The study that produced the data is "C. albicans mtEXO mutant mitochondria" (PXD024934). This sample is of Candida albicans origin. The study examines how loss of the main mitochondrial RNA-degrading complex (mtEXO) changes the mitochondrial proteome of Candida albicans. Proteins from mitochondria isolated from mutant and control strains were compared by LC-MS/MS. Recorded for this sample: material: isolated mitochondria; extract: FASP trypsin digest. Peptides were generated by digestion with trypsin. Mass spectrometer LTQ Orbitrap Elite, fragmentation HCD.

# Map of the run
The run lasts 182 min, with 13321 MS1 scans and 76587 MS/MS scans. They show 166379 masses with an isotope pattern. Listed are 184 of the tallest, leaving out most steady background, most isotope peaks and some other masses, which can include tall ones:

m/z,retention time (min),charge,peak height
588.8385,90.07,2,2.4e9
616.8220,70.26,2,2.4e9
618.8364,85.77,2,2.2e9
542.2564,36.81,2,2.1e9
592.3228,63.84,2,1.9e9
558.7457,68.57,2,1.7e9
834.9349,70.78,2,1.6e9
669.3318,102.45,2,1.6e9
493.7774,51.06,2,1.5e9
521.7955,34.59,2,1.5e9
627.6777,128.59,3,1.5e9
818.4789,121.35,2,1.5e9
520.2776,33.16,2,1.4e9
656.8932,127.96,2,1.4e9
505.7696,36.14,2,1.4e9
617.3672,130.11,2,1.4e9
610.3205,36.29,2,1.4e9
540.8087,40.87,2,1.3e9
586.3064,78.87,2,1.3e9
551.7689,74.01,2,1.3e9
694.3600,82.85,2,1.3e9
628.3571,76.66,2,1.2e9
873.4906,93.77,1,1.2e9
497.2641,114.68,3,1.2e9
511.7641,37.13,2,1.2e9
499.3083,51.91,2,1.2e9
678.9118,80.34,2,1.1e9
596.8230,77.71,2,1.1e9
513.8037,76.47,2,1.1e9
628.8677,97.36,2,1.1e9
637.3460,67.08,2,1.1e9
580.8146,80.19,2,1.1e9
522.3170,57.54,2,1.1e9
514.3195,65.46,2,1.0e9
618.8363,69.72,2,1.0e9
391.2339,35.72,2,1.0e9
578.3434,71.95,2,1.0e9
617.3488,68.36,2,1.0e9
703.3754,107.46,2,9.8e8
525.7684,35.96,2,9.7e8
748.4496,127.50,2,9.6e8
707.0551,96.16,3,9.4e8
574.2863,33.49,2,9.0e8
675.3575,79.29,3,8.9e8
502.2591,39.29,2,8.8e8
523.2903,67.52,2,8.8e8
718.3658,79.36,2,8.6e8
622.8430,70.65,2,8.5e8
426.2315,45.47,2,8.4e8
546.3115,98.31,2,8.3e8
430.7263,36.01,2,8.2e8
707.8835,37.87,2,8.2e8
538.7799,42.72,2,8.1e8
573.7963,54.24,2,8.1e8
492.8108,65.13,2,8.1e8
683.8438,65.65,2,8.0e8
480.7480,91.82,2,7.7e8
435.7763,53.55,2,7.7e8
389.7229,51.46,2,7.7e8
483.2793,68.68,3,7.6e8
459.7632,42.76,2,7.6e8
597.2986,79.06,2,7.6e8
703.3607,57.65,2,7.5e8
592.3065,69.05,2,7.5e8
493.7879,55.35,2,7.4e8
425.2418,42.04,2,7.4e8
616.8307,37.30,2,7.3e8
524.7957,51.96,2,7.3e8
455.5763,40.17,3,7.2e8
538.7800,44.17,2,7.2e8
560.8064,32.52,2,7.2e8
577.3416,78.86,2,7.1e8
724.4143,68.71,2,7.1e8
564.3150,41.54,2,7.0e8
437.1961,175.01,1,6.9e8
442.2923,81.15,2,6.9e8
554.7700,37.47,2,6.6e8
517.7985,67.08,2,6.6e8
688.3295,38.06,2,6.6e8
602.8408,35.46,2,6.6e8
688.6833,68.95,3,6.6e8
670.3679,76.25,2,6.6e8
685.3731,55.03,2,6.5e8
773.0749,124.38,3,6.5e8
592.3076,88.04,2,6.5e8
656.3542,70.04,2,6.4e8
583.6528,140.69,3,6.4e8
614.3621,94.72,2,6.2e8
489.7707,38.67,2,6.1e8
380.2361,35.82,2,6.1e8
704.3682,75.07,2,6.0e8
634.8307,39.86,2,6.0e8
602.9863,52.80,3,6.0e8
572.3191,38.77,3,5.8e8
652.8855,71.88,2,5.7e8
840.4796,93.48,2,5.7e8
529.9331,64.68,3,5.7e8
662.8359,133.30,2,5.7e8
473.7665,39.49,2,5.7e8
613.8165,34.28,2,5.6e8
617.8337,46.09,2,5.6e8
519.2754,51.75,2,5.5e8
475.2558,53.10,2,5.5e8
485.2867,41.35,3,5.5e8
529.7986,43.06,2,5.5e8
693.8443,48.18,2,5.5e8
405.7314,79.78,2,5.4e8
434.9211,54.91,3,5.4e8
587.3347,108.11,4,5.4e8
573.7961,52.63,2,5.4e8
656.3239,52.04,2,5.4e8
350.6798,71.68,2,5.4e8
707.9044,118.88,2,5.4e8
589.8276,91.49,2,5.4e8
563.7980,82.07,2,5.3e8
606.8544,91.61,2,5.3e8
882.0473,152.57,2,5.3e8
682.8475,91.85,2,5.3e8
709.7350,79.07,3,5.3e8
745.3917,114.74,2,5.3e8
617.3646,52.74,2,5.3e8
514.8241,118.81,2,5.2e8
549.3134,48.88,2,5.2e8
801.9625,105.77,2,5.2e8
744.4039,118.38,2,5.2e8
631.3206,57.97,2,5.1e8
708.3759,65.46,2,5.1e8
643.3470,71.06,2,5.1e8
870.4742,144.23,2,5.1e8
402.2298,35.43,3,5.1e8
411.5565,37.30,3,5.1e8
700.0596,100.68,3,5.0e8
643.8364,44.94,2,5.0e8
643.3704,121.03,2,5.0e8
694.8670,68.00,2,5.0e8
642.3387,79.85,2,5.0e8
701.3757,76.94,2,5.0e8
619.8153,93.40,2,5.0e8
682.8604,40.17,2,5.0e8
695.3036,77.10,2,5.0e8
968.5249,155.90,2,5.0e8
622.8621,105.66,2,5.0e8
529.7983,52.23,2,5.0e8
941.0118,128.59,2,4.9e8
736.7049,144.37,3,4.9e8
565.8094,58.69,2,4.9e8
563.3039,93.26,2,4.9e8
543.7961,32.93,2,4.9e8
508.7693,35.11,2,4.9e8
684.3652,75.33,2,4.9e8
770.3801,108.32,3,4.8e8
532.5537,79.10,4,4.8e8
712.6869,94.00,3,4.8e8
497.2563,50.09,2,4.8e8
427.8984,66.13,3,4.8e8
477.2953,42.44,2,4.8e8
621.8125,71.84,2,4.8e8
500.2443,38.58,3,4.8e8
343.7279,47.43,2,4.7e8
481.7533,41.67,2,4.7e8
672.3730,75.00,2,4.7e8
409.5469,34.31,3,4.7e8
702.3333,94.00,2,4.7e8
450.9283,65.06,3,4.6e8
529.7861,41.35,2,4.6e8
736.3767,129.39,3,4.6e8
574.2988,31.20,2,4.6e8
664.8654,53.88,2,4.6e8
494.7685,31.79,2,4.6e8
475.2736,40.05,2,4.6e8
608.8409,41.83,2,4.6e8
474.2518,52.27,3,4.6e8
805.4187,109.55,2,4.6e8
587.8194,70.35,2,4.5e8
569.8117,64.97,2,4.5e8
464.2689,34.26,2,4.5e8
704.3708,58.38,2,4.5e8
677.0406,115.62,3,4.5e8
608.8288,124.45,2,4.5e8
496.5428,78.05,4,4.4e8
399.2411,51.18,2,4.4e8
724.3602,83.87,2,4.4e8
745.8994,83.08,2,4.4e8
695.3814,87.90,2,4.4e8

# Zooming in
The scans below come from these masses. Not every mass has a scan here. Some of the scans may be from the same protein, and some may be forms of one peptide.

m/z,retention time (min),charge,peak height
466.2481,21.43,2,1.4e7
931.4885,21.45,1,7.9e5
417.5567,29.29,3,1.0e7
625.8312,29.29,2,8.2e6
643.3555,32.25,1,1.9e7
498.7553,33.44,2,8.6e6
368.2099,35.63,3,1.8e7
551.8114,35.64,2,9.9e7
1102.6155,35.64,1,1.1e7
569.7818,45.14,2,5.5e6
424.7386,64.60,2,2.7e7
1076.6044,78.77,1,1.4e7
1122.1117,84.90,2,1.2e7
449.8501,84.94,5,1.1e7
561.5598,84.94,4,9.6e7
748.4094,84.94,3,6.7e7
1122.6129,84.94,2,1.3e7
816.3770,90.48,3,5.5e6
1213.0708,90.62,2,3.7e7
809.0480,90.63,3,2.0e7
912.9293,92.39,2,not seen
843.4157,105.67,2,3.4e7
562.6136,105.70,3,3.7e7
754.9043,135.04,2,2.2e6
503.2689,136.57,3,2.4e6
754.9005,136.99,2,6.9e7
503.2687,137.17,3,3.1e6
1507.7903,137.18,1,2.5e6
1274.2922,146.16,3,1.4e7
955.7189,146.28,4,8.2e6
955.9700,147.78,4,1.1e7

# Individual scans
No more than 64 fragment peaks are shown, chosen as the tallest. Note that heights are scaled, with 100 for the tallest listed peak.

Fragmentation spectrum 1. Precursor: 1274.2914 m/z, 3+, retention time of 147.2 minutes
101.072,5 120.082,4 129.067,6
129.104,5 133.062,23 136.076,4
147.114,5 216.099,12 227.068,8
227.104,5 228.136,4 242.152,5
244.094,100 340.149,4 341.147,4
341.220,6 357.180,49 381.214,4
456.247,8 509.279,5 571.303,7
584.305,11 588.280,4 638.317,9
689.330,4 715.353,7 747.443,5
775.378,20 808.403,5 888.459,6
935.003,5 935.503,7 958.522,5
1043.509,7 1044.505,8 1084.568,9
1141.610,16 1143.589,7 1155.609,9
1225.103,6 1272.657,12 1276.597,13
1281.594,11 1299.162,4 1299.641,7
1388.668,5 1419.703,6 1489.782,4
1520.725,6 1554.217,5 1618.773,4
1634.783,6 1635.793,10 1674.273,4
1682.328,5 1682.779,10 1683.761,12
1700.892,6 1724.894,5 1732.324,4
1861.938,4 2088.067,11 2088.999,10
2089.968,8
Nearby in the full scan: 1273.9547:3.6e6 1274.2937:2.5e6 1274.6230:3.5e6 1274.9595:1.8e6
Assigned peaks: 101.072 [imm Q], 120.082 [imm F], 129.067 [int(GA)], 129.104 [y1-H2O], 147.114 [y1], 216.099 [a2], 227.068 [b2-NH3], 227.104 [int(EP)], 228.136 [int(NL)], 242.152 [int(QL)], 244.094 [b2], 340.149 [b3-NH3], 341.147 [int(PEN)], 341.220 [int(QLV)], 357.180 [b3], 381.214 [y3], 456.247 [b4], 509.279 [y4], 571.303 [y10²⁺], 584.305 [b6], 638.317 [y5], 715.353 [b7], 775.378 [y6], 888.459 [y7], 1043.509 [b10], 1044.505 [y18²⁺], 1084.568 [y9], 1141.610 [y10], 1272.657 [y11], 1281.594 [y23²⁺], 1388.668 [y25²⁺], 1419.703 [y12], 1634.783 [y14], 1635.793 [y14 M+1], 1682.328 [y31²⁺], 1861.938 [y16]
Top candidate: DQLVGAMSQITIGNSSEPENLNTFMGPVIHEQSFK as its M+2 isotope
ID confidence: fairly high
Also possible: DQLVGAMSQ[Deamidated]ITIGNSSEPENLNTFMGPVIHEQSFK as its M+1 isotope, very low

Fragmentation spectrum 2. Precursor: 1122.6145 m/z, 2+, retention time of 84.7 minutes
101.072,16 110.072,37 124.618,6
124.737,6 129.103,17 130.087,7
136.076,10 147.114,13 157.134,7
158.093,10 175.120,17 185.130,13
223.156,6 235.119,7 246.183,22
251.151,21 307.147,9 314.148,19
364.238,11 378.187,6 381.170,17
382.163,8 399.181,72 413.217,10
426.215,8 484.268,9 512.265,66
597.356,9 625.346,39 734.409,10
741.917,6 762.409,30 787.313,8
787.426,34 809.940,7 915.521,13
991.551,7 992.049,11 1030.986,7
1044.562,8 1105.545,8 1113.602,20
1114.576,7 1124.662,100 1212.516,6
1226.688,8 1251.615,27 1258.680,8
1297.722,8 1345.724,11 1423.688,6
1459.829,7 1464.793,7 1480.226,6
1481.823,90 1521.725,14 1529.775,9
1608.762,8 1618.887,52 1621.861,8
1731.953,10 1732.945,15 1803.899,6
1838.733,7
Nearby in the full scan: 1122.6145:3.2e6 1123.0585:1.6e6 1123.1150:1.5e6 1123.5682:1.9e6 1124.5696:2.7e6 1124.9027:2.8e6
Assigned peaks: 110.072 [imm H], 158.093 [y1-NH3], 175.120 [y1], 223.156 [int(HL-CO)], 235.119 [int(HP)], 251.151 [int(HL)], 364.238 [int(HLI)], 381.170 [b3-H2O], 399.181 [b3], 484.268 [a4], 512.265 [b4], 597.356 [a5], 625.346 [b5], 734.409 [a6], 762.409 [b6], 809.940 [y15²⁺], 991.551 [y18²⁺], 992.049 [y18²⁺ M+1], 1113.602 [prec-NH3²⁺], 1226.688 [y11], 1297.722 [y12], 1464.793 [y14-NH3], 1481.823 [y14], 1618.887 [y15], 1731.953 [y16], 1732.945 [y16 M+1]
Top candidate: NFHLIHPSASINHSVLSTLR as its M+1 isotope
ID confidence: fairly high

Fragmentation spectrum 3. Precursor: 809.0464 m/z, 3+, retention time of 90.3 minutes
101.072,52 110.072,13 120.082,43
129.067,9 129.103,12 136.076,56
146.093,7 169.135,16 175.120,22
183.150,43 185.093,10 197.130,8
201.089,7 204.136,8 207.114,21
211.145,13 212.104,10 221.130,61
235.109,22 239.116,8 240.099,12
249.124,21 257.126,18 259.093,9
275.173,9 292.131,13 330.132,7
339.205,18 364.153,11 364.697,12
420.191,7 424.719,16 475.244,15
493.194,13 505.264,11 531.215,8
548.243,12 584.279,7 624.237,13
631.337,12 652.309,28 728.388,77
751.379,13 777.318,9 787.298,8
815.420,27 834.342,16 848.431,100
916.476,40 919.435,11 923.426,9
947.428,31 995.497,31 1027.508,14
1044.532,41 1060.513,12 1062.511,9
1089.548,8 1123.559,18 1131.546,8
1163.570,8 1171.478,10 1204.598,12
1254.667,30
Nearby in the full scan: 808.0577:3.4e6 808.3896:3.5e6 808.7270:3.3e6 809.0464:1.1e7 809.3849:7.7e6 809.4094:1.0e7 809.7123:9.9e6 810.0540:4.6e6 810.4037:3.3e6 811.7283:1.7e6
Assigned peaks: 101.072 [imm Q], 136.076 [imm Y], 175.120 [y1], 207.114 [a2], 235.109 [b2], 330.132 [int(AEE)], 339.205 [int(QPI)], 364.153 [b3], 364.697 [y6²⁺], 420.191 [int(YQQ)], 475.244 [y3], 493.194 [b4], 624.237 [b5], 631.337 [y5], 728.388 [y6], 787.298 [b6], 815.420 [y7], 916.476 [y8], 1027.508 [y9-NH3], 1044.532 [y9], 1131.546 [y19²⁺], 1171.478 [b9], 1254.667 [y11]
Top candidate: YAEEMYQQQPIQTSPGVWNR
ID confidence: fairly high
Likely co-fragmented peptide: TFTTVADHQTTVQFPVYQGER/3 at m/z 809.07, with 249.124 [b2], 652.309 [y5], 751.379 [y6], 848.431 [y7], 995.497 [y8], 1123.559 [y9]

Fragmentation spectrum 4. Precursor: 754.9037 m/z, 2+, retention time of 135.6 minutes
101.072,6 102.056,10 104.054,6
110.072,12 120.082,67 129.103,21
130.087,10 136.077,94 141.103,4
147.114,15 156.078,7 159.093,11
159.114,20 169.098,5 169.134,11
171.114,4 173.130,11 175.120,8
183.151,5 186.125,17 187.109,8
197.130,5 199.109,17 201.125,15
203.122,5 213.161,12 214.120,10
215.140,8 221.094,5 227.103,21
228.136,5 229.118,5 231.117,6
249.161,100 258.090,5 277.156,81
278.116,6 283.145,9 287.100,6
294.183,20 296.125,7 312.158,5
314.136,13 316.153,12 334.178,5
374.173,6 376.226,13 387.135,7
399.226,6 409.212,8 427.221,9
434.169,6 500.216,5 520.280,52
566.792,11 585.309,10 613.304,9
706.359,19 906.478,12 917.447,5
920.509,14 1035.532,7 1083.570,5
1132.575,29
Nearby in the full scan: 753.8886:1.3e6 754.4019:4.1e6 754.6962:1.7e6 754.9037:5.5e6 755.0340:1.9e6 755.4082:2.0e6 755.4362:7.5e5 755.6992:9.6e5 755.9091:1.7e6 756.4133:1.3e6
Assigned peaks: 102.056 [imm E], 120.082 [imm F], 129.103 [y1-H2O], 130.087 [y1-NH3], 136.077 [imm Y], 147.114 [y1], 159.093 [imm W], 169.134 [int(VP-CO)], 173.130 [int(SI-CO)], 197.130 [int(VP)], 199.109 [int(PE-CO)], 201.125 [int(SI)], 227.103 [int(PE)], 249.161 [a2], 277.156 [b2], 294.183 [y2], 296.125 [int(PES-H2O)], 314.136 [int(PES)], 374.173 [int(PEF)], 376.226 [b3], 427.221 [int(PESI)], 520.280 [y4], 566.792 [y9²⁺], 613.304 [int(PESIW)], 706.359 [y5], 906.478 [y7], 1132.575 [y9]
Top candidate: LYVPESIWPEFK as its M+1 isotope
ID confidence: high

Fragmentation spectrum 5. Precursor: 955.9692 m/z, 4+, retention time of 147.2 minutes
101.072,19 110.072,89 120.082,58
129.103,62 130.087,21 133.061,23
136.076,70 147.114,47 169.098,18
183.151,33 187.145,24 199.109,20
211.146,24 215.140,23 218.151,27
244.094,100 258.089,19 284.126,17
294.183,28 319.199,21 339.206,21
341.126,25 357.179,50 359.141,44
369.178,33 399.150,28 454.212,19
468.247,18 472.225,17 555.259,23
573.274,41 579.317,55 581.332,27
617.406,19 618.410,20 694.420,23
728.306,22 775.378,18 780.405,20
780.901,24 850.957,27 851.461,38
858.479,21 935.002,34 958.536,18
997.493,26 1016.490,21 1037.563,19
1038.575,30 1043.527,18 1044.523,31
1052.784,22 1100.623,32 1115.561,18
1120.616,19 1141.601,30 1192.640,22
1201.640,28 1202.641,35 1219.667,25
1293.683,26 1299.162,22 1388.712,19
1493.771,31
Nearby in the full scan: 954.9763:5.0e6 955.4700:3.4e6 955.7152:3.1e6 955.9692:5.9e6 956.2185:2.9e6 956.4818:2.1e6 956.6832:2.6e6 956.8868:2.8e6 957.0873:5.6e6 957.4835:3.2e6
Assigned peaks: 101.072 [imm Q], 110.072 [imm H], 120.082 [imm F], 129.103 [y1-H2O], 130.087 [y1-NH3], 147.114 [y1], 244.094 [b2], 294.183 [y2], 357.179 [b3], 775.378 [y6], 1043.527 [b10], 1044.523 [y18²⁺], 1141.601 [y10]
Top candidate: DQLVGAMSQITIGNSSEPENLNTFMGPVIHEQSFK as its M+2 isotope
ID confidence: low
Also possible: DQLVGAMSQITIGN[Deamidated]SSEPENLNTFMGPVIHEQSFK as its M+1 isotope, very low

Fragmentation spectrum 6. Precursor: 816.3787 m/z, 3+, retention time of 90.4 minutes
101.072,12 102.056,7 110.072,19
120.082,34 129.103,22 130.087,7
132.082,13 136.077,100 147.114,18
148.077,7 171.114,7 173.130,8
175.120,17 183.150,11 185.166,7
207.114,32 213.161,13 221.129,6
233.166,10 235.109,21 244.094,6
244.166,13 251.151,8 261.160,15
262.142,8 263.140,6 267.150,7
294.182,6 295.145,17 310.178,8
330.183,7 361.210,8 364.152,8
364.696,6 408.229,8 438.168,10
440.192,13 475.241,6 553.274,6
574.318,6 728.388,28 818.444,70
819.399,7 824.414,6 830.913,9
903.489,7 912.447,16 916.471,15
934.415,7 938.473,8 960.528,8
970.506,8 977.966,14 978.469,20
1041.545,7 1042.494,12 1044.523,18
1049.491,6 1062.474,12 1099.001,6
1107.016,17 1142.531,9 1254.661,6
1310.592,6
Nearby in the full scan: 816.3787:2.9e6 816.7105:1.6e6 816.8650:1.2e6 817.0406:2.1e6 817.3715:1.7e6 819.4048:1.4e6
Assigned peaks: nothing assigned
Top candidate: unassigned

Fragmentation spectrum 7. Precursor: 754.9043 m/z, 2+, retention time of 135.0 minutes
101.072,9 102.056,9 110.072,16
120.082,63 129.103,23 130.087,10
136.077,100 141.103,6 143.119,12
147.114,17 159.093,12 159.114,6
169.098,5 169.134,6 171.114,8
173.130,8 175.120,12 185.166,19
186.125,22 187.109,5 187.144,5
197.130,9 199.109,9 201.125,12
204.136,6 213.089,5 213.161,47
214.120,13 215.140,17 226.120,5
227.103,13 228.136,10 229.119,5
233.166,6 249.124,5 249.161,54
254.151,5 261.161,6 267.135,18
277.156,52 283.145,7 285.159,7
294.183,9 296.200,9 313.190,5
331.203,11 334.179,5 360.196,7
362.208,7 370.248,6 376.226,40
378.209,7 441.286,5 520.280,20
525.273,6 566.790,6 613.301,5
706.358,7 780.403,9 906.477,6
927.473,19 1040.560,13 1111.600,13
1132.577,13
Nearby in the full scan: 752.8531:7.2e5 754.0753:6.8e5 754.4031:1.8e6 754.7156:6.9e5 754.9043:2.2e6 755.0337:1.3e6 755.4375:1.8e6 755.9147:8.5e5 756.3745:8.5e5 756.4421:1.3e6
Assigned peaks: 102.056 [imm E], 120.082 [imm F], 129.103 [y1-H2O], 130.087 [y1-NH3], 136.077 [imm Y], 147.114 [y1], 159.093 [imm W], 169.134 [int(VP-CO)], 173.130 [int(SI-CO)], 197.130 [int(VP)], 199.109 [int(PE-CO)], 201.125 [int(SI)], 227.103 [int(PE)], 249.161 [a2], 277.156 [b2], 294.183 [y2], 360.196 [int(YVP)], 376.226 [b3], 520.280 [y4], 566.790 [y9²⁺], 613.301 [int(PESIW)], 706.358 [y5], 906.477 [y7], 1132.577 [y9]
Top candidate: LYVPESIWPEFK as its M+1 isotope
ID confidence: high

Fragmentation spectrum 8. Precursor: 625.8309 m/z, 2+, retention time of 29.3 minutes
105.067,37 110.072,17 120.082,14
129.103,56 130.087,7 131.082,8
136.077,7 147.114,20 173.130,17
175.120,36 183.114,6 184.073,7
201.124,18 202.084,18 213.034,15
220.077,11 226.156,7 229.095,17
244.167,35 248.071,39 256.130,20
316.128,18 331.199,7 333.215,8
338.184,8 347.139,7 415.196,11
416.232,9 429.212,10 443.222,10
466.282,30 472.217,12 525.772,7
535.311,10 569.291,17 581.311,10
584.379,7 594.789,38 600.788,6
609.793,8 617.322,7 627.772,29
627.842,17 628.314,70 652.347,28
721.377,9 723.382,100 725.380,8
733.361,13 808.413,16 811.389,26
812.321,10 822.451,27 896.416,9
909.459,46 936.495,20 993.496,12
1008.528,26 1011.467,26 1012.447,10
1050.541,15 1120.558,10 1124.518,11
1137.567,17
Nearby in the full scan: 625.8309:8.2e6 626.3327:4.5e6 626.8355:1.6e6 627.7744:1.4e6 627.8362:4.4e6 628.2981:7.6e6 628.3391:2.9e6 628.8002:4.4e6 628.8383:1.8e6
Assigned peaks: 136.077 [imm Y], 173.130 [a2], 175.120 [y1], 183.114 [b2-H2O], 201.124 [b2], 316.128 [int(SNN)], 338.184 [y2], 415.196 [int(SNNV)], 429.212 [b4], 466.282 [y3], 525.772 [y9²⁺], 569.291 [y10²⁺], 581.311 [y4], 617.322 [prec-NH3²⁺], 652.347 [y5], 723.382 [y6], 822.451 [y7], 936.495 [y8], 1050.541 [y9], 1137.567 [y10]
Top candidate: ISNNVAADKYR
ID confidence: high

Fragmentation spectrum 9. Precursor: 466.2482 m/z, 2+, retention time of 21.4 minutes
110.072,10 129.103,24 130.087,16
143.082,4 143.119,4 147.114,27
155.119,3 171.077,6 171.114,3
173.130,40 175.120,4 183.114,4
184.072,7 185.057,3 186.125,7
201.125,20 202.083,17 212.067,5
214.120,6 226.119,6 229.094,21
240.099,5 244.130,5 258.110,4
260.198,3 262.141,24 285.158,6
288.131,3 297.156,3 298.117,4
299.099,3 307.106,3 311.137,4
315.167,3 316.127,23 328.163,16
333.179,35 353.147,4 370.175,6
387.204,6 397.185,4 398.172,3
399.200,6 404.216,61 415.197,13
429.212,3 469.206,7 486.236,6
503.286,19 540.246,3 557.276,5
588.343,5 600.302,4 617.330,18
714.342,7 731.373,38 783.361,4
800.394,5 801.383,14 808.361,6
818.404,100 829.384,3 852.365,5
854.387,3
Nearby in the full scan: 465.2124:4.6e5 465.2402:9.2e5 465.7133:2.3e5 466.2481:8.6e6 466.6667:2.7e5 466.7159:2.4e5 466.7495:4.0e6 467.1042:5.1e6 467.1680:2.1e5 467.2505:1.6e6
Against scan 8, the neutral mass is about 319.17 Da lighter. Recurring here: that scan's b2 and b4. Moved by the same mass: that scan's y3 to 147.114 (y1 here), y4 to 262.141 (y2 here), y5 to 333.179 (y3 here), y6 to 404.216 (y4 here), y7 to 503.286 (y5 here).
Assigned peaks: 129.103 [y1-H2O], 130.087 [y1-NH3], 143.082 [int(AA)], 143.119 [int(VA-CO)], 147.114 [y1], 171.114 [int(VA)], 173.130 [a2], 183.114 [b2-H2O], 184.072 [int(SN-H2O)], 186.125 [int(NV-CO)], 201.125 [b2], 202.083 [int(SN)], 214.120 [int(NV)], 229.094 [int(NN)], 244.130 [y2-H2O], 258.110 [int(AAD)], 262.141 [y2], 285.158 [int(NVA)], 297.156 [b3-H2O], 298.117 [int(SNN-H2O)], 315.167 [b3], 316.127 [int(SNN)], 328.163 [int(NNV)], 333.179 [y3], 399.200 [int(NNVA)], 404.216 [y4], 415.197 [int(SNNV)], 429.212 [b4], 503.286 [y5], 600.302 [y6-NH3], 617.330 [y6], 714.342 [y7-NH3], 731.373 [y7], 800.394 [y8-H2O], 801.383 [y8-NH3], 818.404 [y8]
Top candidate: ISNNVAADK
ID confidence: high

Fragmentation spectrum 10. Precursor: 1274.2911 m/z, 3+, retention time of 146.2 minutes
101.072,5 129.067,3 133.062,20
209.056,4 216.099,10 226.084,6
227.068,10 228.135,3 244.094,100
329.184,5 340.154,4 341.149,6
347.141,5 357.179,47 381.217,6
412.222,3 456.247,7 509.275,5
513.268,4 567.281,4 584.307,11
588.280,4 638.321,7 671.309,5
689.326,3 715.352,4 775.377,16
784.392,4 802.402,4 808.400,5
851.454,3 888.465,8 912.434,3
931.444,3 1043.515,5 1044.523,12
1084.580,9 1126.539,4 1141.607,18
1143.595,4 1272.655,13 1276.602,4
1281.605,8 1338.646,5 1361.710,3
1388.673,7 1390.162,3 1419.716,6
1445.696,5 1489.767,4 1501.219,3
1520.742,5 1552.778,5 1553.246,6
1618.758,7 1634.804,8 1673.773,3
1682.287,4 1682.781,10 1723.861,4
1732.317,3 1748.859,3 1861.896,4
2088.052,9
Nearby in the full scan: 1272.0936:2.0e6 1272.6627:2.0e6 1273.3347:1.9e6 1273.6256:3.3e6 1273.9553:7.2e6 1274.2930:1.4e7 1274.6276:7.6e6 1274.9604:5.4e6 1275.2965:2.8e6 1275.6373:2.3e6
Assigned peaks: 101.072 [imm Q], 129.067 [int(GA)], 216.099 [a2], 226.084 [b2-H2O], 227.068 [b2-NH3], 228.135 [int(NL)], 244.094 [b2], 329.184 [a3], 340.154 [b3-NH3], 341.149 [int(PEN)], 347.141 [int(MSQ)], 357.179 [b3], 381.217 [y3], 456.247 [b4], 509.275 [y4], 513.268 [b5], 567.281 [b6-NH3], 584.307 [b6], 638.321 [y5], 715.352 [b7], 775.377 [y6], 888.465 [y7], 912.434 [b9-H2O], 1043.515 [b10], 1044.523 [y18²⁺], 1084.580 [y9], 1141.607 [y10], 1272.655 [y11], 1281.605 [y23²⁺], 1388.673 [y25²⁺], 1419.716 [y12], 1520.742 [y13], 1552.778 [y28²⁺], 1634.804 [y14], 1673.773 [y31-NH3²⁺], 1682.287 [y31²⁺], 1682.781 [y31²⁺ M+1], 2088.052 [y18]
Top candidate: DQLVGAMSQITIGNSSEPENLNTFMGPVIHEQSFK as its M+2 isotope
ID confidence: medium
Also possible: DQLVGAMSQITIGN[Deamidated]SSEPENLNTFMGPVIHEQSFK as its M+1 isotope, very low

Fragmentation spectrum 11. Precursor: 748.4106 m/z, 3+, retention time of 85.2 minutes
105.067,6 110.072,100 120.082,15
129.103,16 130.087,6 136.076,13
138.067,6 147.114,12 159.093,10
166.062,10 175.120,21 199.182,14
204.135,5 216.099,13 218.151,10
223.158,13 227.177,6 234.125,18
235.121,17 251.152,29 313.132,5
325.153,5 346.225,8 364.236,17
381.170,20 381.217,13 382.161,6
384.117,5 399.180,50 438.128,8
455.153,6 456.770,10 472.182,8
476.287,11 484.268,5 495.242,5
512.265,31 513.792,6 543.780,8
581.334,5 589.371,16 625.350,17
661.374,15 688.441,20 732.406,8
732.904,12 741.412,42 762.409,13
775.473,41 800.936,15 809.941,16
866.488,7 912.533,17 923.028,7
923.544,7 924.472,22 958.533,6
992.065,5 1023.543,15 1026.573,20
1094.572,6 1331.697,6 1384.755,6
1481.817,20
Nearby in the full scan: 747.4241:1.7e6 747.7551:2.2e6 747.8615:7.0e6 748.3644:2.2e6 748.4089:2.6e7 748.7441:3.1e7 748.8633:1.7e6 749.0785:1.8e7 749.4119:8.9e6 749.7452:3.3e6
Assigned peaks: 110.072 [imm H], 120.082 [imm F], 175.120 [y1], 199.182 [int(LI-CO)], 223.158 [int(HL-CO)], 227.177 [int(LI)], 234.125 [a2], 235.121 [int(HP)], 251.152 [int(HL)], 364.236 [int(HLI)], 381.170 [b3-H2O], 399.180 [b3], 456.770 [y8²⁺], 476.287 [y4], 484.268 [a4], 495.242 [b4-NH3], 512.265 [b4], 513.792 [y9²⁺], 543.780 [b10-H2O²⁺], 589.371 [y5], 625.350 [b5], 661.374 [y18³⁺], 688.441 [y6], 732.406 [y14-H2O²⁺], 732.904 [y14-NH3²⁺], 741.412 [y14²⁺], 762.409 [b6], 775.473 [y7], 800.936 [y15-H2O²⁺], 809.941 [y15²⁺], 866.488 [y16²⁺], 912.533 [y8], 923.028 [y17²⁺], 1026.573 [y9], 1331.697 [b12], 1384.755 [y13], 1481.817 [y14]
Top candidate: NFHLIHPSASINHSVLSTLR
ID confidence: high
Likely co-fragmented peptide: GDNNAVDDLSLYAK/2 at m/z 747.86, with 147.114 [y1], 218.151 [y2], 381.217 [y3], 472.182 [b5], 581.334 [y5], 924.472 [y8], 1023.543 [y9]

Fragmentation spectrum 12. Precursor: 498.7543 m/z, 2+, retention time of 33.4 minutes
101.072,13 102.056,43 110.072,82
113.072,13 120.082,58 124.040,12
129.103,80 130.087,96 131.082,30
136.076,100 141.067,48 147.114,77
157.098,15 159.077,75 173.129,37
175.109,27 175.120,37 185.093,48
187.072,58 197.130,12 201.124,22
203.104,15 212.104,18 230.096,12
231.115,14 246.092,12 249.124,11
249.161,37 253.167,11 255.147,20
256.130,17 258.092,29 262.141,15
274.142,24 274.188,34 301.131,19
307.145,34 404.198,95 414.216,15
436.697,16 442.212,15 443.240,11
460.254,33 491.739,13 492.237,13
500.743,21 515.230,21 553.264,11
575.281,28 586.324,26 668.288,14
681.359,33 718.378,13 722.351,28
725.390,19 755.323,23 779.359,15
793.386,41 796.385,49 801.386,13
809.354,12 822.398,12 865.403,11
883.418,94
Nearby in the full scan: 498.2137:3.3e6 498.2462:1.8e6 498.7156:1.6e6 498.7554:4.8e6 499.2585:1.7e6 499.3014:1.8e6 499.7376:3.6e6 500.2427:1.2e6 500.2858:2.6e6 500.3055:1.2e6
Assigned peaks: 101.072 [imm Q], 129.103 [y1-H2O], 130.087 [y1-NH3], 147.114 [y1], 173.129 [a2], 201.124 [b2], 249.124 [y4²⁺], 442.212 [y8²⁺], 681.359 [y6], 779.359 [b7], 796.385 [y7], 865.403 [y8-H2O], 883.418 [y8]
Top candidate: LSDAIEQAK plus a sodium ion in place of a proton (+21.982 Da), site not determined
ID confidence: fairly high

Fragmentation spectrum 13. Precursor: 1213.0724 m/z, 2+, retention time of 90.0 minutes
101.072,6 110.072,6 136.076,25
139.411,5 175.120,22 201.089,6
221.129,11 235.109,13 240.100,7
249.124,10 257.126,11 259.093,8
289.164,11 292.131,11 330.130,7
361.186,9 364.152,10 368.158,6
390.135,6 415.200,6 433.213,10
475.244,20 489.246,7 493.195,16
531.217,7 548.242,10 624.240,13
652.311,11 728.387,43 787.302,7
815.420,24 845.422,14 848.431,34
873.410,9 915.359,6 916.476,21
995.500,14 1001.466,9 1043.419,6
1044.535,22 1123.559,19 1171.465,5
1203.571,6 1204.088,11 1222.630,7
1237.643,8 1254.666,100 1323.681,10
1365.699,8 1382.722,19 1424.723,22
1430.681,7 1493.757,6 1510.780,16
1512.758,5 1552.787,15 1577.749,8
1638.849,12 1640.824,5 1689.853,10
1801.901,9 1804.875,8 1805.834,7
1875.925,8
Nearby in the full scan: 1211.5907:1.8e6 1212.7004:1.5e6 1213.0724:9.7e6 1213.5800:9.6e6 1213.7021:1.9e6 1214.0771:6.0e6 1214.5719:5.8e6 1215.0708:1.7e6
Same neutral mass as scan 3, at another charge and at about the same time. Recurring here: that scan's b9, y1, y3, y6, y7, y8, y9 and y11.
Assigned peaks: 101.072 [imm Q], 136.076 [imm Y], 175.120 [y1], 201.089 [int(AE)], 235.109 [b2], 257.126 [int(QQ)], 259.093 [int(EE)], 289.164 [y2], 292.131 [int(YQ)], 330.130 [int(AEE)], 364.152 [b3], 390.135 [int(EEM)], 475.244 [y3], 493.195 [b4], 624.240 [b5], 728.387 [y6], 787.302 [b6], 815.420 [y7], 915.359 [b7], 916.476 [y8], 1043.419 [b8], 1044.535 [y9], 1171.465 [b9], 1237.643 [y11-NH3], 1254.666 [y11], 1365.699 [y12-NH3], 1382.722 [y12], 1493.757 [y13-NH3], 1510.780 [y13], 1638.849 [y14], 1801.901 [y15]
Top candidate: YAEEMYQQQPIQTSPGVWNR
ID confidence: high
Likely co-fragmented peptide: TFTTVADHQTTVQFPVYQGER/2 at m/z 1213.10, with 249.124 [b2], 361.186 [y3], 489.246 [y4], 652.311 [y5], 848.431 [y7], 873.410 [b8], 995.500 [y8], 1123.559 [y9], 1203.571 [b11], 1222.630 [y10], 1323.681 [y11], 1424.723 [y12], 1552.787 [y13], 1689.853 [y14], 1804.875 [y15]

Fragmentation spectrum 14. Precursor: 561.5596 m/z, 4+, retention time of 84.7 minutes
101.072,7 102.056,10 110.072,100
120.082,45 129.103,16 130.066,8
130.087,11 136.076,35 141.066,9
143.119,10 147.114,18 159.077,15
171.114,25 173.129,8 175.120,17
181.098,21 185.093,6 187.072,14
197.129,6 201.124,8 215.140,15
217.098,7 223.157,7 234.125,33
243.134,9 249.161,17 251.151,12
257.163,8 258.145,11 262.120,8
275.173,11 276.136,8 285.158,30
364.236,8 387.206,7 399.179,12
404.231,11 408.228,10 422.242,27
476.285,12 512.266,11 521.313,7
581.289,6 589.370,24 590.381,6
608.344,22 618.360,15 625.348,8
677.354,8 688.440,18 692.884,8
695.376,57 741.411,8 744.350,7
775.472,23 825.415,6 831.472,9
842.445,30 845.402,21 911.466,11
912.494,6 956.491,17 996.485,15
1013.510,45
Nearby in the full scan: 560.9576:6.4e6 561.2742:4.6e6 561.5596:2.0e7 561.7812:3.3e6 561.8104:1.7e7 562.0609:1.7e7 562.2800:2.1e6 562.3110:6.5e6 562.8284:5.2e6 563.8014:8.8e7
The same neutral mass as scan 11, at another charge and at about the same time. Shared peaks include scan 11's b4, b5, y1, y4, y5, y6, y7 and y14²⁺.
Assigned peaks: 110.072 [imm H], 120.082 [imm F], 175.120 [y1], 234.125 [a2], 262.120 [b2], 364.236 [int(HLI)], 399.179 [b3], 476.285 [y4], 512.266 [b4], 589.370 [y5], 625.348 [b5], 688.440 [y6], 692.884 [y13²⁺], 741.411 [y14²⁺], 775.472 [y7]
Top candidate: NFHLIHPSASINHSVLSTLR
ID confidence: high

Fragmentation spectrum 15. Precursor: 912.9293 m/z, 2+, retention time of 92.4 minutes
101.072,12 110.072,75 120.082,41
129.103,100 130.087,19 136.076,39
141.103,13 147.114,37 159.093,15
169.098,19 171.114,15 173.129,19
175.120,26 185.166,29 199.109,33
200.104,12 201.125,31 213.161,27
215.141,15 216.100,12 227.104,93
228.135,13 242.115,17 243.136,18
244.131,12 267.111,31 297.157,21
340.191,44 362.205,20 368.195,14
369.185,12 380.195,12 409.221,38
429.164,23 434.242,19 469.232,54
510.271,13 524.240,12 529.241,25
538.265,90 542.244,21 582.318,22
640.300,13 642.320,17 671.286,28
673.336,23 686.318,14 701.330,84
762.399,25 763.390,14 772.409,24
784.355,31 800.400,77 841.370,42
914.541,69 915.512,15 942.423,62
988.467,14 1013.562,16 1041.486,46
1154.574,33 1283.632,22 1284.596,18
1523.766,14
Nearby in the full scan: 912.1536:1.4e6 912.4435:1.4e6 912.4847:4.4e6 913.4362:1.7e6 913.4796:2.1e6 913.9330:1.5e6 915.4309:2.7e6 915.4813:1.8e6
Assigned peaks: 129.103 [y1-H2O], 130.087 [y1-NH3], 136.076 [imm Y], 147.114 [y1], 216.100 [int(TGG)], 340.191 [int(PEL)], 362.205 [y3], 429.164 [b4], 469.232 [int(PELE)], 524.240 [b5-H2O], 542.244 [b5], 582.318 [int(PELEI)], 640.300 [y5], 642.320 [y12²⁺], 671.286 [b6], 763.390 [y14²⁺], 784.355 [y7], 841.370 [y8], 942.423 [y9], 1041.486 [y10], 1154.574 [y11], 1283.632 [y12]
Top candidate: SDPELEIVTGGSYDNTK
ID confidence: high

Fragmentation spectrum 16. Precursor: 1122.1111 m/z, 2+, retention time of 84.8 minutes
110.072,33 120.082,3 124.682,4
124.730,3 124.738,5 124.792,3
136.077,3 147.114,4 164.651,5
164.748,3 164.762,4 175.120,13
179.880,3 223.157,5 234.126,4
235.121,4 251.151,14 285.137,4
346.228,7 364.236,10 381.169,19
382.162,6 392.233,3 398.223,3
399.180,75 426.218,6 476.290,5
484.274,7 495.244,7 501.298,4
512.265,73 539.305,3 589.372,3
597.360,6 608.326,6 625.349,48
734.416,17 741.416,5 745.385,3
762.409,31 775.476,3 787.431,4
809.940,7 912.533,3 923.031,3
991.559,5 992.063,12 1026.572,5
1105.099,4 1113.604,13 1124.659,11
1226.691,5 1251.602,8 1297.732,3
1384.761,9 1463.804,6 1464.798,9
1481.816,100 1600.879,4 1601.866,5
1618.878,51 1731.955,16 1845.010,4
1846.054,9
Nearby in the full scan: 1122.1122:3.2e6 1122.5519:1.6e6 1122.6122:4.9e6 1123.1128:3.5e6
The same neutral mass as scan 14, in a different charge state and at about the same time. The peaks in common include scan 14's b3, b4, b5, y1, y4, y5, y7 and y14²⁺.
Assigned peaks: 110.072 [imm H], 120.082 [imm F], 175.120 [y1], 223.157 [int(HL-CO)], 234.126 [a2], 235.121 [int(HP)], 251.151 [int(HL)], 285.137 [int(FH)], 364.236 [int(HLI)], 381.169 [b3-H2O], 398.223 [int(FHL)], 399.180 [b3], 476.290 [y4], 495.244 [b4-NH3], 501.298 [int(HLIH)], 512.265 [b4], 589.372 [y5], 608.326 [b5-NH3], 625.349 [b5], 734.416 [a6], 741.416 [y14²⁺], 745.385 [b6-NH3], 762.409 [b6], 775.476 [y7], 809.940 [y15²⁺], 912.533 [y8], 923.031 [y17²⁺], 991.559 [y18²⁺], 992.063 [y18²⁺ M+1], 1026.572 [y9], 1113.604 [prec-NH3²⁺], 1226.691 [y11], 1297.732 [y12], 1384.761 [y13], 1463.804 [y14-H2O], 1464.798 [y14-NH3], 1481.816 [y14], 1600.879 [y15-H2O], 1601.866 [y15-NH3], 1618.878 [y15], 1731.955 [y16]
Top candidate: NFHLIHPSASINHSVLSTLR
ID confidence: high

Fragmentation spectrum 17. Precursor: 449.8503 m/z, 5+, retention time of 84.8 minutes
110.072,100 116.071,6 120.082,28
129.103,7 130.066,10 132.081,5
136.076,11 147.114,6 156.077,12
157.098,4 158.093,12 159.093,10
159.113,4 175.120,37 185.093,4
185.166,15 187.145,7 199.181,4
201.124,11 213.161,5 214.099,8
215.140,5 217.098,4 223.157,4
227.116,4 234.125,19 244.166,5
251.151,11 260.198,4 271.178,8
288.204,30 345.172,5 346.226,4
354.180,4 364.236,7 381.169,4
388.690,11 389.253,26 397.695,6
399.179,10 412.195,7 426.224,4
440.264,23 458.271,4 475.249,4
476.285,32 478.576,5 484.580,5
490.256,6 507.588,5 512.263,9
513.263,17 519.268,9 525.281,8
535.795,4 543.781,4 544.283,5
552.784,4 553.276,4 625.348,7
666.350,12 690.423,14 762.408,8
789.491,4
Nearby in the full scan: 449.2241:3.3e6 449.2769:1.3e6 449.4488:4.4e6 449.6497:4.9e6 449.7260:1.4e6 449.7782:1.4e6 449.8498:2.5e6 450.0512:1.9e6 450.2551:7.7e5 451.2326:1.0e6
Assigned peaks: 110.072 [imm H], 120.082 [imm F], 157.098 [int(PS-CO)], 158.093 [y1-NH3], 175.120 [y1], 185.093 [int(PS)], 185.166 [int(VL-CO)], 187.145 [int(TL-CO)], 201.124 [int(SI)], 213.161 [int(VL)], 215.140 [int(TL)], 223.157 [int(HL-CO)], 234.125 [a2], 251.151 [int(HL)], 271.178 [y2-NH3], 288.204 [y2], 364.236 [int(HLI)], 381.169 [b3-H2O], 389.253 [y3], 399.179 [b3], 458.271 [y4-H2O], 476.285 [y4], 490.256 [b13³⁺], 512.263 [b4], 513.263 [b4 M+1], 519.268 [b14³⁺], 543.781 [b10-H2O²⁺], 544.283 [b10-H2O²⁺ M+1], 552.784 [b10²⁺], 625.348 [b5], 666.350 [b12²⁺], 762.408 [b6]
Top candidate: NFHLIHPSASINHSVLSTLR as its M+2 isotope
ID confidence: high

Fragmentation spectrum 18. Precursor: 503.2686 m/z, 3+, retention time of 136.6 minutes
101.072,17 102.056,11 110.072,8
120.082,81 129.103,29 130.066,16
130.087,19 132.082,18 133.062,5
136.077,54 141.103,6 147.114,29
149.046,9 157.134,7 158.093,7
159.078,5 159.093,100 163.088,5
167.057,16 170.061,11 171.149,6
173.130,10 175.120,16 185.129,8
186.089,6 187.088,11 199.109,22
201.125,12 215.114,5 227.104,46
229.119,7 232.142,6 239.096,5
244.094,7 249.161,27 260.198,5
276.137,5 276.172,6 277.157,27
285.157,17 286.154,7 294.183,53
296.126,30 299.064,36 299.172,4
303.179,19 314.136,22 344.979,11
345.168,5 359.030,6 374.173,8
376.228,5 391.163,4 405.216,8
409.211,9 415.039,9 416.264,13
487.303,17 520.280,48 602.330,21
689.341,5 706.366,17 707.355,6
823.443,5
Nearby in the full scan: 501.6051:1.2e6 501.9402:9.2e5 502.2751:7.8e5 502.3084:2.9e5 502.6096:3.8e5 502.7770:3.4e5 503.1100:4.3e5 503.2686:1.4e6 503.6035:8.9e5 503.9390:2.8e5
Assigned peaks: 102.056 [imm E], 120.082 [imm F], 129.103 [y1-H2O], 130.087 [y1-NH3], 136.077 [imm Y], 147.114 [y1], 159.093 [imm W], 173.130 [int(SI-CO)], 199.109 [int(PE-CO)], 201.125 [int(SI)], 227.104 [int(PE)], 249.161 [a2], 276.172 [y2-H2O], 277.157 [b2], 294.183 [y2], 296.126 [int(PES-H2O)], 314.136 [int(PES)], 345.168 [y5-NH3²⁺], 374.173 [int(PEF)], 376.228 [b3], 405.216 [y3-H2O], 520.280 [y4], 602.330 [b5], 689.341 [b6], 706.366 [y5]
Top candidate: LYVPESIWPEFK
ID confidence: high

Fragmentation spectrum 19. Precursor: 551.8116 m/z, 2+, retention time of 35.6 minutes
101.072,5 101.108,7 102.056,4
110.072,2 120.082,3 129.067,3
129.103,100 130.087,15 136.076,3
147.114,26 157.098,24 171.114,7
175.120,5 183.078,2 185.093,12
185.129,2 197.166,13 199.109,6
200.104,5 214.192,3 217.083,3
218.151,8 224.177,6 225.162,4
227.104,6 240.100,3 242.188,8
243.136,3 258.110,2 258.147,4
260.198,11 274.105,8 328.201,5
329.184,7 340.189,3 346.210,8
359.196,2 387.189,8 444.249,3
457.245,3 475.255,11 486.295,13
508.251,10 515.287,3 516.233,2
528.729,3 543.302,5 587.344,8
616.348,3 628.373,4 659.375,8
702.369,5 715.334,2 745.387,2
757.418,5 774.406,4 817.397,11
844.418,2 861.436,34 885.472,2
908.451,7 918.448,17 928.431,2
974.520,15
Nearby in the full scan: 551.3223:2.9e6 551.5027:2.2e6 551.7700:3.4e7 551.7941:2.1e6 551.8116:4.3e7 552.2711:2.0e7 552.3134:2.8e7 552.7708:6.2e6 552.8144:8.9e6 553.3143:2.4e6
Assigned peaks: 101.072 [imm Q], 101.108 [a1], 102.056 [imm E], 129.103 [y1-H2O], 130.087 [y1-NH3], 147.114 [y1], 214.192 [a2], 218.151 [y2], 224.177 [b2-H2O], 225.162 [b2-NH3], 242.188 [b2], 258.147 [b5²⁺], 274.105 [int(SDA)], 328.201 [y3-H2O], 329.184 [y3-NH3], 346.210 [y3], 387.189 [int(LSDA)], 444.249 [b4], 457.245 [y4-H2O], 475.255 [y4], 515.287 [b5], 543.302 [prec-NH3²⁺], 628.373 [b6], 659.375 [y6], 757.418 [b7], 774.406 [y7], 861.436 [y8], 885.472 [b8], 974.520 [y9]
Top candidate: KLSDAIEQAK
ID confidence: high
Likely co-fragmented peptide: SPTDDTPEIK/2 at m/z 551.77, with 185.093 [b2], 260.198 [y2], 486.295 [y4], 587.344 [y5], 702.369 [y6], 817.397 [y7], 918.448 [y8]

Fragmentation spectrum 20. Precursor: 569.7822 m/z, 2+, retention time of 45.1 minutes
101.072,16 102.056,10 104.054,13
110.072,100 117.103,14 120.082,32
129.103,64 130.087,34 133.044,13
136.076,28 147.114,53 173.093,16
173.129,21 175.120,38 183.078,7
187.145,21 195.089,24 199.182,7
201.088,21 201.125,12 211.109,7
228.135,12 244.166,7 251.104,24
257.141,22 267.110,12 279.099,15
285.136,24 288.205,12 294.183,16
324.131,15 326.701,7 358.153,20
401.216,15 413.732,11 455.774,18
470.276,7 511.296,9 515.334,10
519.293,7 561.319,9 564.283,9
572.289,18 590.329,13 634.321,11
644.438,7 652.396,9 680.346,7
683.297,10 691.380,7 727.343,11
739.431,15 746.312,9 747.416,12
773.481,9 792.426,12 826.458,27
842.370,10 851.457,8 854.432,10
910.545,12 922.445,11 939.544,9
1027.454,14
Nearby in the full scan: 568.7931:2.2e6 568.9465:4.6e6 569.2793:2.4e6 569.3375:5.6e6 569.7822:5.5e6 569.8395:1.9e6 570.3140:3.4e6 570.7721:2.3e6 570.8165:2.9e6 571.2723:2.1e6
Assigned peaks: 110.072 [imm H], 120.082 [imm F], 129.103 [y1-H2O], 130.087 [y1-NH3], 147.114 [y1], 257.141 [a2], 285.136 [b2], 294.183 [y2], 746.312 [b7], 854.432 [y8]
Top candidate: HFTGSTDVFK
ID confidence: medium

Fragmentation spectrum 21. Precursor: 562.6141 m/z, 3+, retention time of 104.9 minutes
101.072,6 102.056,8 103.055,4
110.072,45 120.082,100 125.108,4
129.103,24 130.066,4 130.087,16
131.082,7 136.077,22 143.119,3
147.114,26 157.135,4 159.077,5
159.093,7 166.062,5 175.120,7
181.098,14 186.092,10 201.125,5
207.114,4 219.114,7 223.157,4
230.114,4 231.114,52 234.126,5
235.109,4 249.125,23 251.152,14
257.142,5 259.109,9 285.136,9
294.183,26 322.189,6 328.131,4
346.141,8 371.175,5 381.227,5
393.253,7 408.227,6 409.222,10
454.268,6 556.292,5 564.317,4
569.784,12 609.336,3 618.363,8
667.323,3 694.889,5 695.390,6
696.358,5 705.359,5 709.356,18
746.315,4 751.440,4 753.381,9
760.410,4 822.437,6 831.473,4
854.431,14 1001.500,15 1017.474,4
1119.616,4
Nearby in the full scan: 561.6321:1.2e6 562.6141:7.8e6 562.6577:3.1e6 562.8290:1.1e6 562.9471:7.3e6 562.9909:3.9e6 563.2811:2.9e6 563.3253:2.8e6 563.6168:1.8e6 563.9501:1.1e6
Assigned peaks: 102.056 [a1], 110.072 [imm H], 120.082 [imm F], 129.103 [y1-H2O], 130.087 [y1-NH3], 131.082 [int(SA-CO)], 147.114 [y1], 159.077 [int(SA)], 207.114 [int(FS-CO)], 223.157 [int(LH-CO)], 235.109 [int(FS)], 249.125 [a2], 251.152 [int(LH)], 257.142 [int(HF-CO)], 259.109 [b2-H2O], 285.136 [int(HF)], 294.183 [y2], 322.189 [int(ALH)], 346.141 [b3-H2O], 393.253 [y3], 409.222 [int(SALH)], 569.784 [y10²⁺], 667.323 [b6-H2O], 696.358 [y6], 705.359 [y13²⁺], 753.381 [y7], 854.431 [y8], 1001.500 [y9]
Top candidate: EFSALHFTGSTDVFK
ID confidence: high

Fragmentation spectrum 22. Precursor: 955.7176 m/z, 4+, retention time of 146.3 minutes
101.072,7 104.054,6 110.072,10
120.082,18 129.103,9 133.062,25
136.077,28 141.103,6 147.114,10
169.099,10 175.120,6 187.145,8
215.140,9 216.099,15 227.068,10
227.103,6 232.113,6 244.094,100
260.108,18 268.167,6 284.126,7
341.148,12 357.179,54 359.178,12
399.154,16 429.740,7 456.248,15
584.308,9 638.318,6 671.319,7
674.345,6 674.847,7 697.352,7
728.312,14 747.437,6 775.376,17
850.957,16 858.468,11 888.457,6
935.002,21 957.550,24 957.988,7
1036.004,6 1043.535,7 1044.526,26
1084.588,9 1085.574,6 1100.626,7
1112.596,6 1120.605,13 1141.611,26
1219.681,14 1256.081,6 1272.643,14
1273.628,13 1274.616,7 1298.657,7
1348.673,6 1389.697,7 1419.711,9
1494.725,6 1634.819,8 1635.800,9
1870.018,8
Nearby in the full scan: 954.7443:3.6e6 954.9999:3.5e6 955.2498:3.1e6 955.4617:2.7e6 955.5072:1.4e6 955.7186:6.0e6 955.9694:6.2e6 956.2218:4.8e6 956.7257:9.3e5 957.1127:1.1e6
Assigned peaks: 101.072 [imm Q], 104.054 [imm M], 110.072 [imm H], 120.082 [imm F], 129.103 [y1-H2O], 147.114 [y1], 187.145 [int(IT-CO)], 215.140 [int(IT)], 216.099 [a2], 227.068 [b2-NH3], 227.103 [int(EP)], 244.094 [b2], 260.108 [int(GAM)], 341.148 [int(PEN)], 357.179 [b3], 359.178 [int(VGAM)], 456.248 [b4], 584.308 [b6], 638.318 [y5], 775.376 [y6], 888.457 [y7], 1036.004 [y18-NH3²⁺], 1043.535 [b10], 1044.526 [y18²⁺], 1084.588 [y9], 1141.611 [y10], 1272.643 [y11], 1273.628 [prec³⁺], 1419.711 [y12], 1634.819 [y14]
Top candidate: DQLVGAMSQITIGNSSEPENLNTFMGPVIHEQSFK as its M+1 isotope
ID confidence: low
Also possible: DQLVGAMSQITIGN[Deamidated]SSEPENLNTFMGPVIHEQSFK, very low

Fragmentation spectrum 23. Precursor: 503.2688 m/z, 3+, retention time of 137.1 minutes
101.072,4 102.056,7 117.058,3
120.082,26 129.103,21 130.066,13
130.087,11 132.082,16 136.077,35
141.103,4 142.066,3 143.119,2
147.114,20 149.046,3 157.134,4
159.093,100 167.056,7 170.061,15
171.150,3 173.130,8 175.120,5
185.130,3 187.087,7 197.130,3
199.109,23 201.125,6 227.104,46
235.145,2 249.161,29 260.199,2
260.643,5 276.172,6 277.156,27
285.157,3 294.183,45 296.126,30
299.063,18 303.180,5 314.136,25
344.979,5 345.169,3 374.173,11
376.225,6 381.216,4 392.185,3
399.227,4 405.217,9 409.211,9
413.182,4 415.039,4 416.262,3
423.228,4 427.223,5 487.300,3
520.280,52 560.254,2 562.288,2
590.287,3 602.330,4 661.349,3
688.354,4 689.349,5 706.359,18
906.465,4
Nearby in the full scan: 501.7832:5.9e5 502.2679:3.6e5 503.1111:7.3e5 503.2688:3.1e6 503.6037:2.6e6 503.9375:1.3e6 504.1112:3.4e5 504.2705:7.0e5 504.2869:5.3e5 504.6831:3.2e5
The same precursor as scan 18. Recurring here: scan 18's b2, b3, b6, y1, y2, y4 and y5.
Assigned peaks: 102.056 [imm E], 120.082 [imm F], 129.103 [y1-H2O], 130.087 [y1-NH3], 136.077 [imm Y], 147.114 [y1], 159.093 [imm W], 173.130 [int(SI-CO)], 197.130 [int(VP)], 199.109 [int(PE-CO)], 201.125 [int(SI)], 227.104 [int(PE)], 249.161 [a2], 260.643 [y4²⁺], 276.172 [y2-H2O], 277.156 [b2], 294.183 [y2], 296.126 [int(PES-H2O)], 314.136 [int(PES)], 345.169 [y5-NH3²⁺], 374.173 [int(PEF)], 376.225 [b3], 405.217 [y3-H2O], 413.182 [int(WPE)], 423.228 [y3], 427.223 [int(PESI)], 520.280 [y4], 560.254 [int(WPEF)], 688.354 [y5-H2O], 689.349 [b6], 706.359 [y5]
Top candidate: LYVPESIWPEFK
ID confidence: high

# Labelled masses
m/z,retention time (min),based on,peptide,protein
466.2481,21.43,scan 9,ISNNVAADK,PUT2
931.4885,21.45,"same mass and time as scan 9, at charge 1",ISNNVAADK,PUT2
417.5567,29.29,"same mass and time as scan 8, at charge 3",ISNNVAADKYR,PUT2
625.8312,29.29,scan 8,ISNNVAADKYR,PUT2
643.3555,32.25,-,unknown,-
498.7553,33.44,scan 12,"LSDAIEQAK plus a sodium ion in place of a proton (+21.982 Da), site not determined",PUT2
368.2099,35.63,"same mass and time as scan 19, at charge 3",KLSDAIEQAK,PUT2
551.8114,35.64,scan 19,KLSDAIEQAK,PUT2
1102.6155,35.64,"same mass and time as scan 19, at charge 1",KLSDAIEQAK,PUT2
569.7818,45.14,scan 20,HFTGSTDVFK (uncertain),"PUT2, if the peptide is right"
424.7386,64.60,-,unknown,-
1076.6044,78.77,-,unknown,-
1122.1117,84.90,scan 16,NFHLIHPSASINHSVLSTLR,PUT2
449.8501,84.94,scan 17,NFHLIHPSASINHSVLSTLR as its M+2 isotope,PUT2
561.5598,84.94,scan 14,NFHLIHPSASINHSVLSTLR,PUT2
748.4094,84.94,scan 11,NFHLIHPSASINHSVLSTLR,PUT2
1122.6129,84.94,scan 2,NFHLIHPSASINHSVLSTLR as its M+1 isotope,PUT2
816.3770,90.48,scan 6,unknown,-
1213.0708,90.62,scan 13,YAEEMYQQQPIQTSPGVWNR,PUT2
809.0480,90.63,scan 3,YAEEMYQQQPIQTSPGVWNR,PUT2
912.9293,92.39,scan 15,SDPELEIVTGGSYDNTK,PUT2
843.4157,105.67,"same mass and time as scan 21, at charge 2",EFSALHFTGSTDVFK,PUT2
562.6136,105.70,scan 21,EFSALHFTGSTDVFK,PUT2
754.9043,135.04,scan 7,LYVPESIWPEFK as its M+1 isotope,PUT2
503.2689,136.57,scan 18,LYVPESIWPEFK,PUT2
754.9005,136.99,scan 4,LYVPESIWPEFK as its M+1 isotope,PUT2
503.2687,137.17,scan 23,LYVPESIWPEFK,PUT2
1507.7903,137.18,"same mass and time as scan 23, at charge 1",LYVPESIWPEFK,PUT2
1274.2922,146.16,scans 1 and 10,DQLVGAMSQITIGNSSEPENLNTFMGPVIHEQSFK as its M+2 isotope,PUT2
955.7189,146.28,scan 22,DQLVGAMSQITIGNSSEPENLNTFMGPVIHEQSFK as its M+1 isotope (uncertain),PUT2
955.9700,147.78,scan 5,DQLVGAMSQITIGNSSEPENLNTFMGPVIHEQSFK as its M+2 isotope (only a guess),"PUT2, if the peptide is right"

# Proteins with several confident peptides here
- Scans 1, 2, 3, 4, 7, 8, 9, 10, 11, 12, 13, 14, 15, 16, 17, 18, 19, 21, 22 and 23: 10 peptides of Multifunctional fusion protein (PUT2, Q5AK46). These scans cover residues 202-221, 305-319, 325-335, 348-367 and 383-456 of its 595 residues. Scans 5 and 20 may belong here too.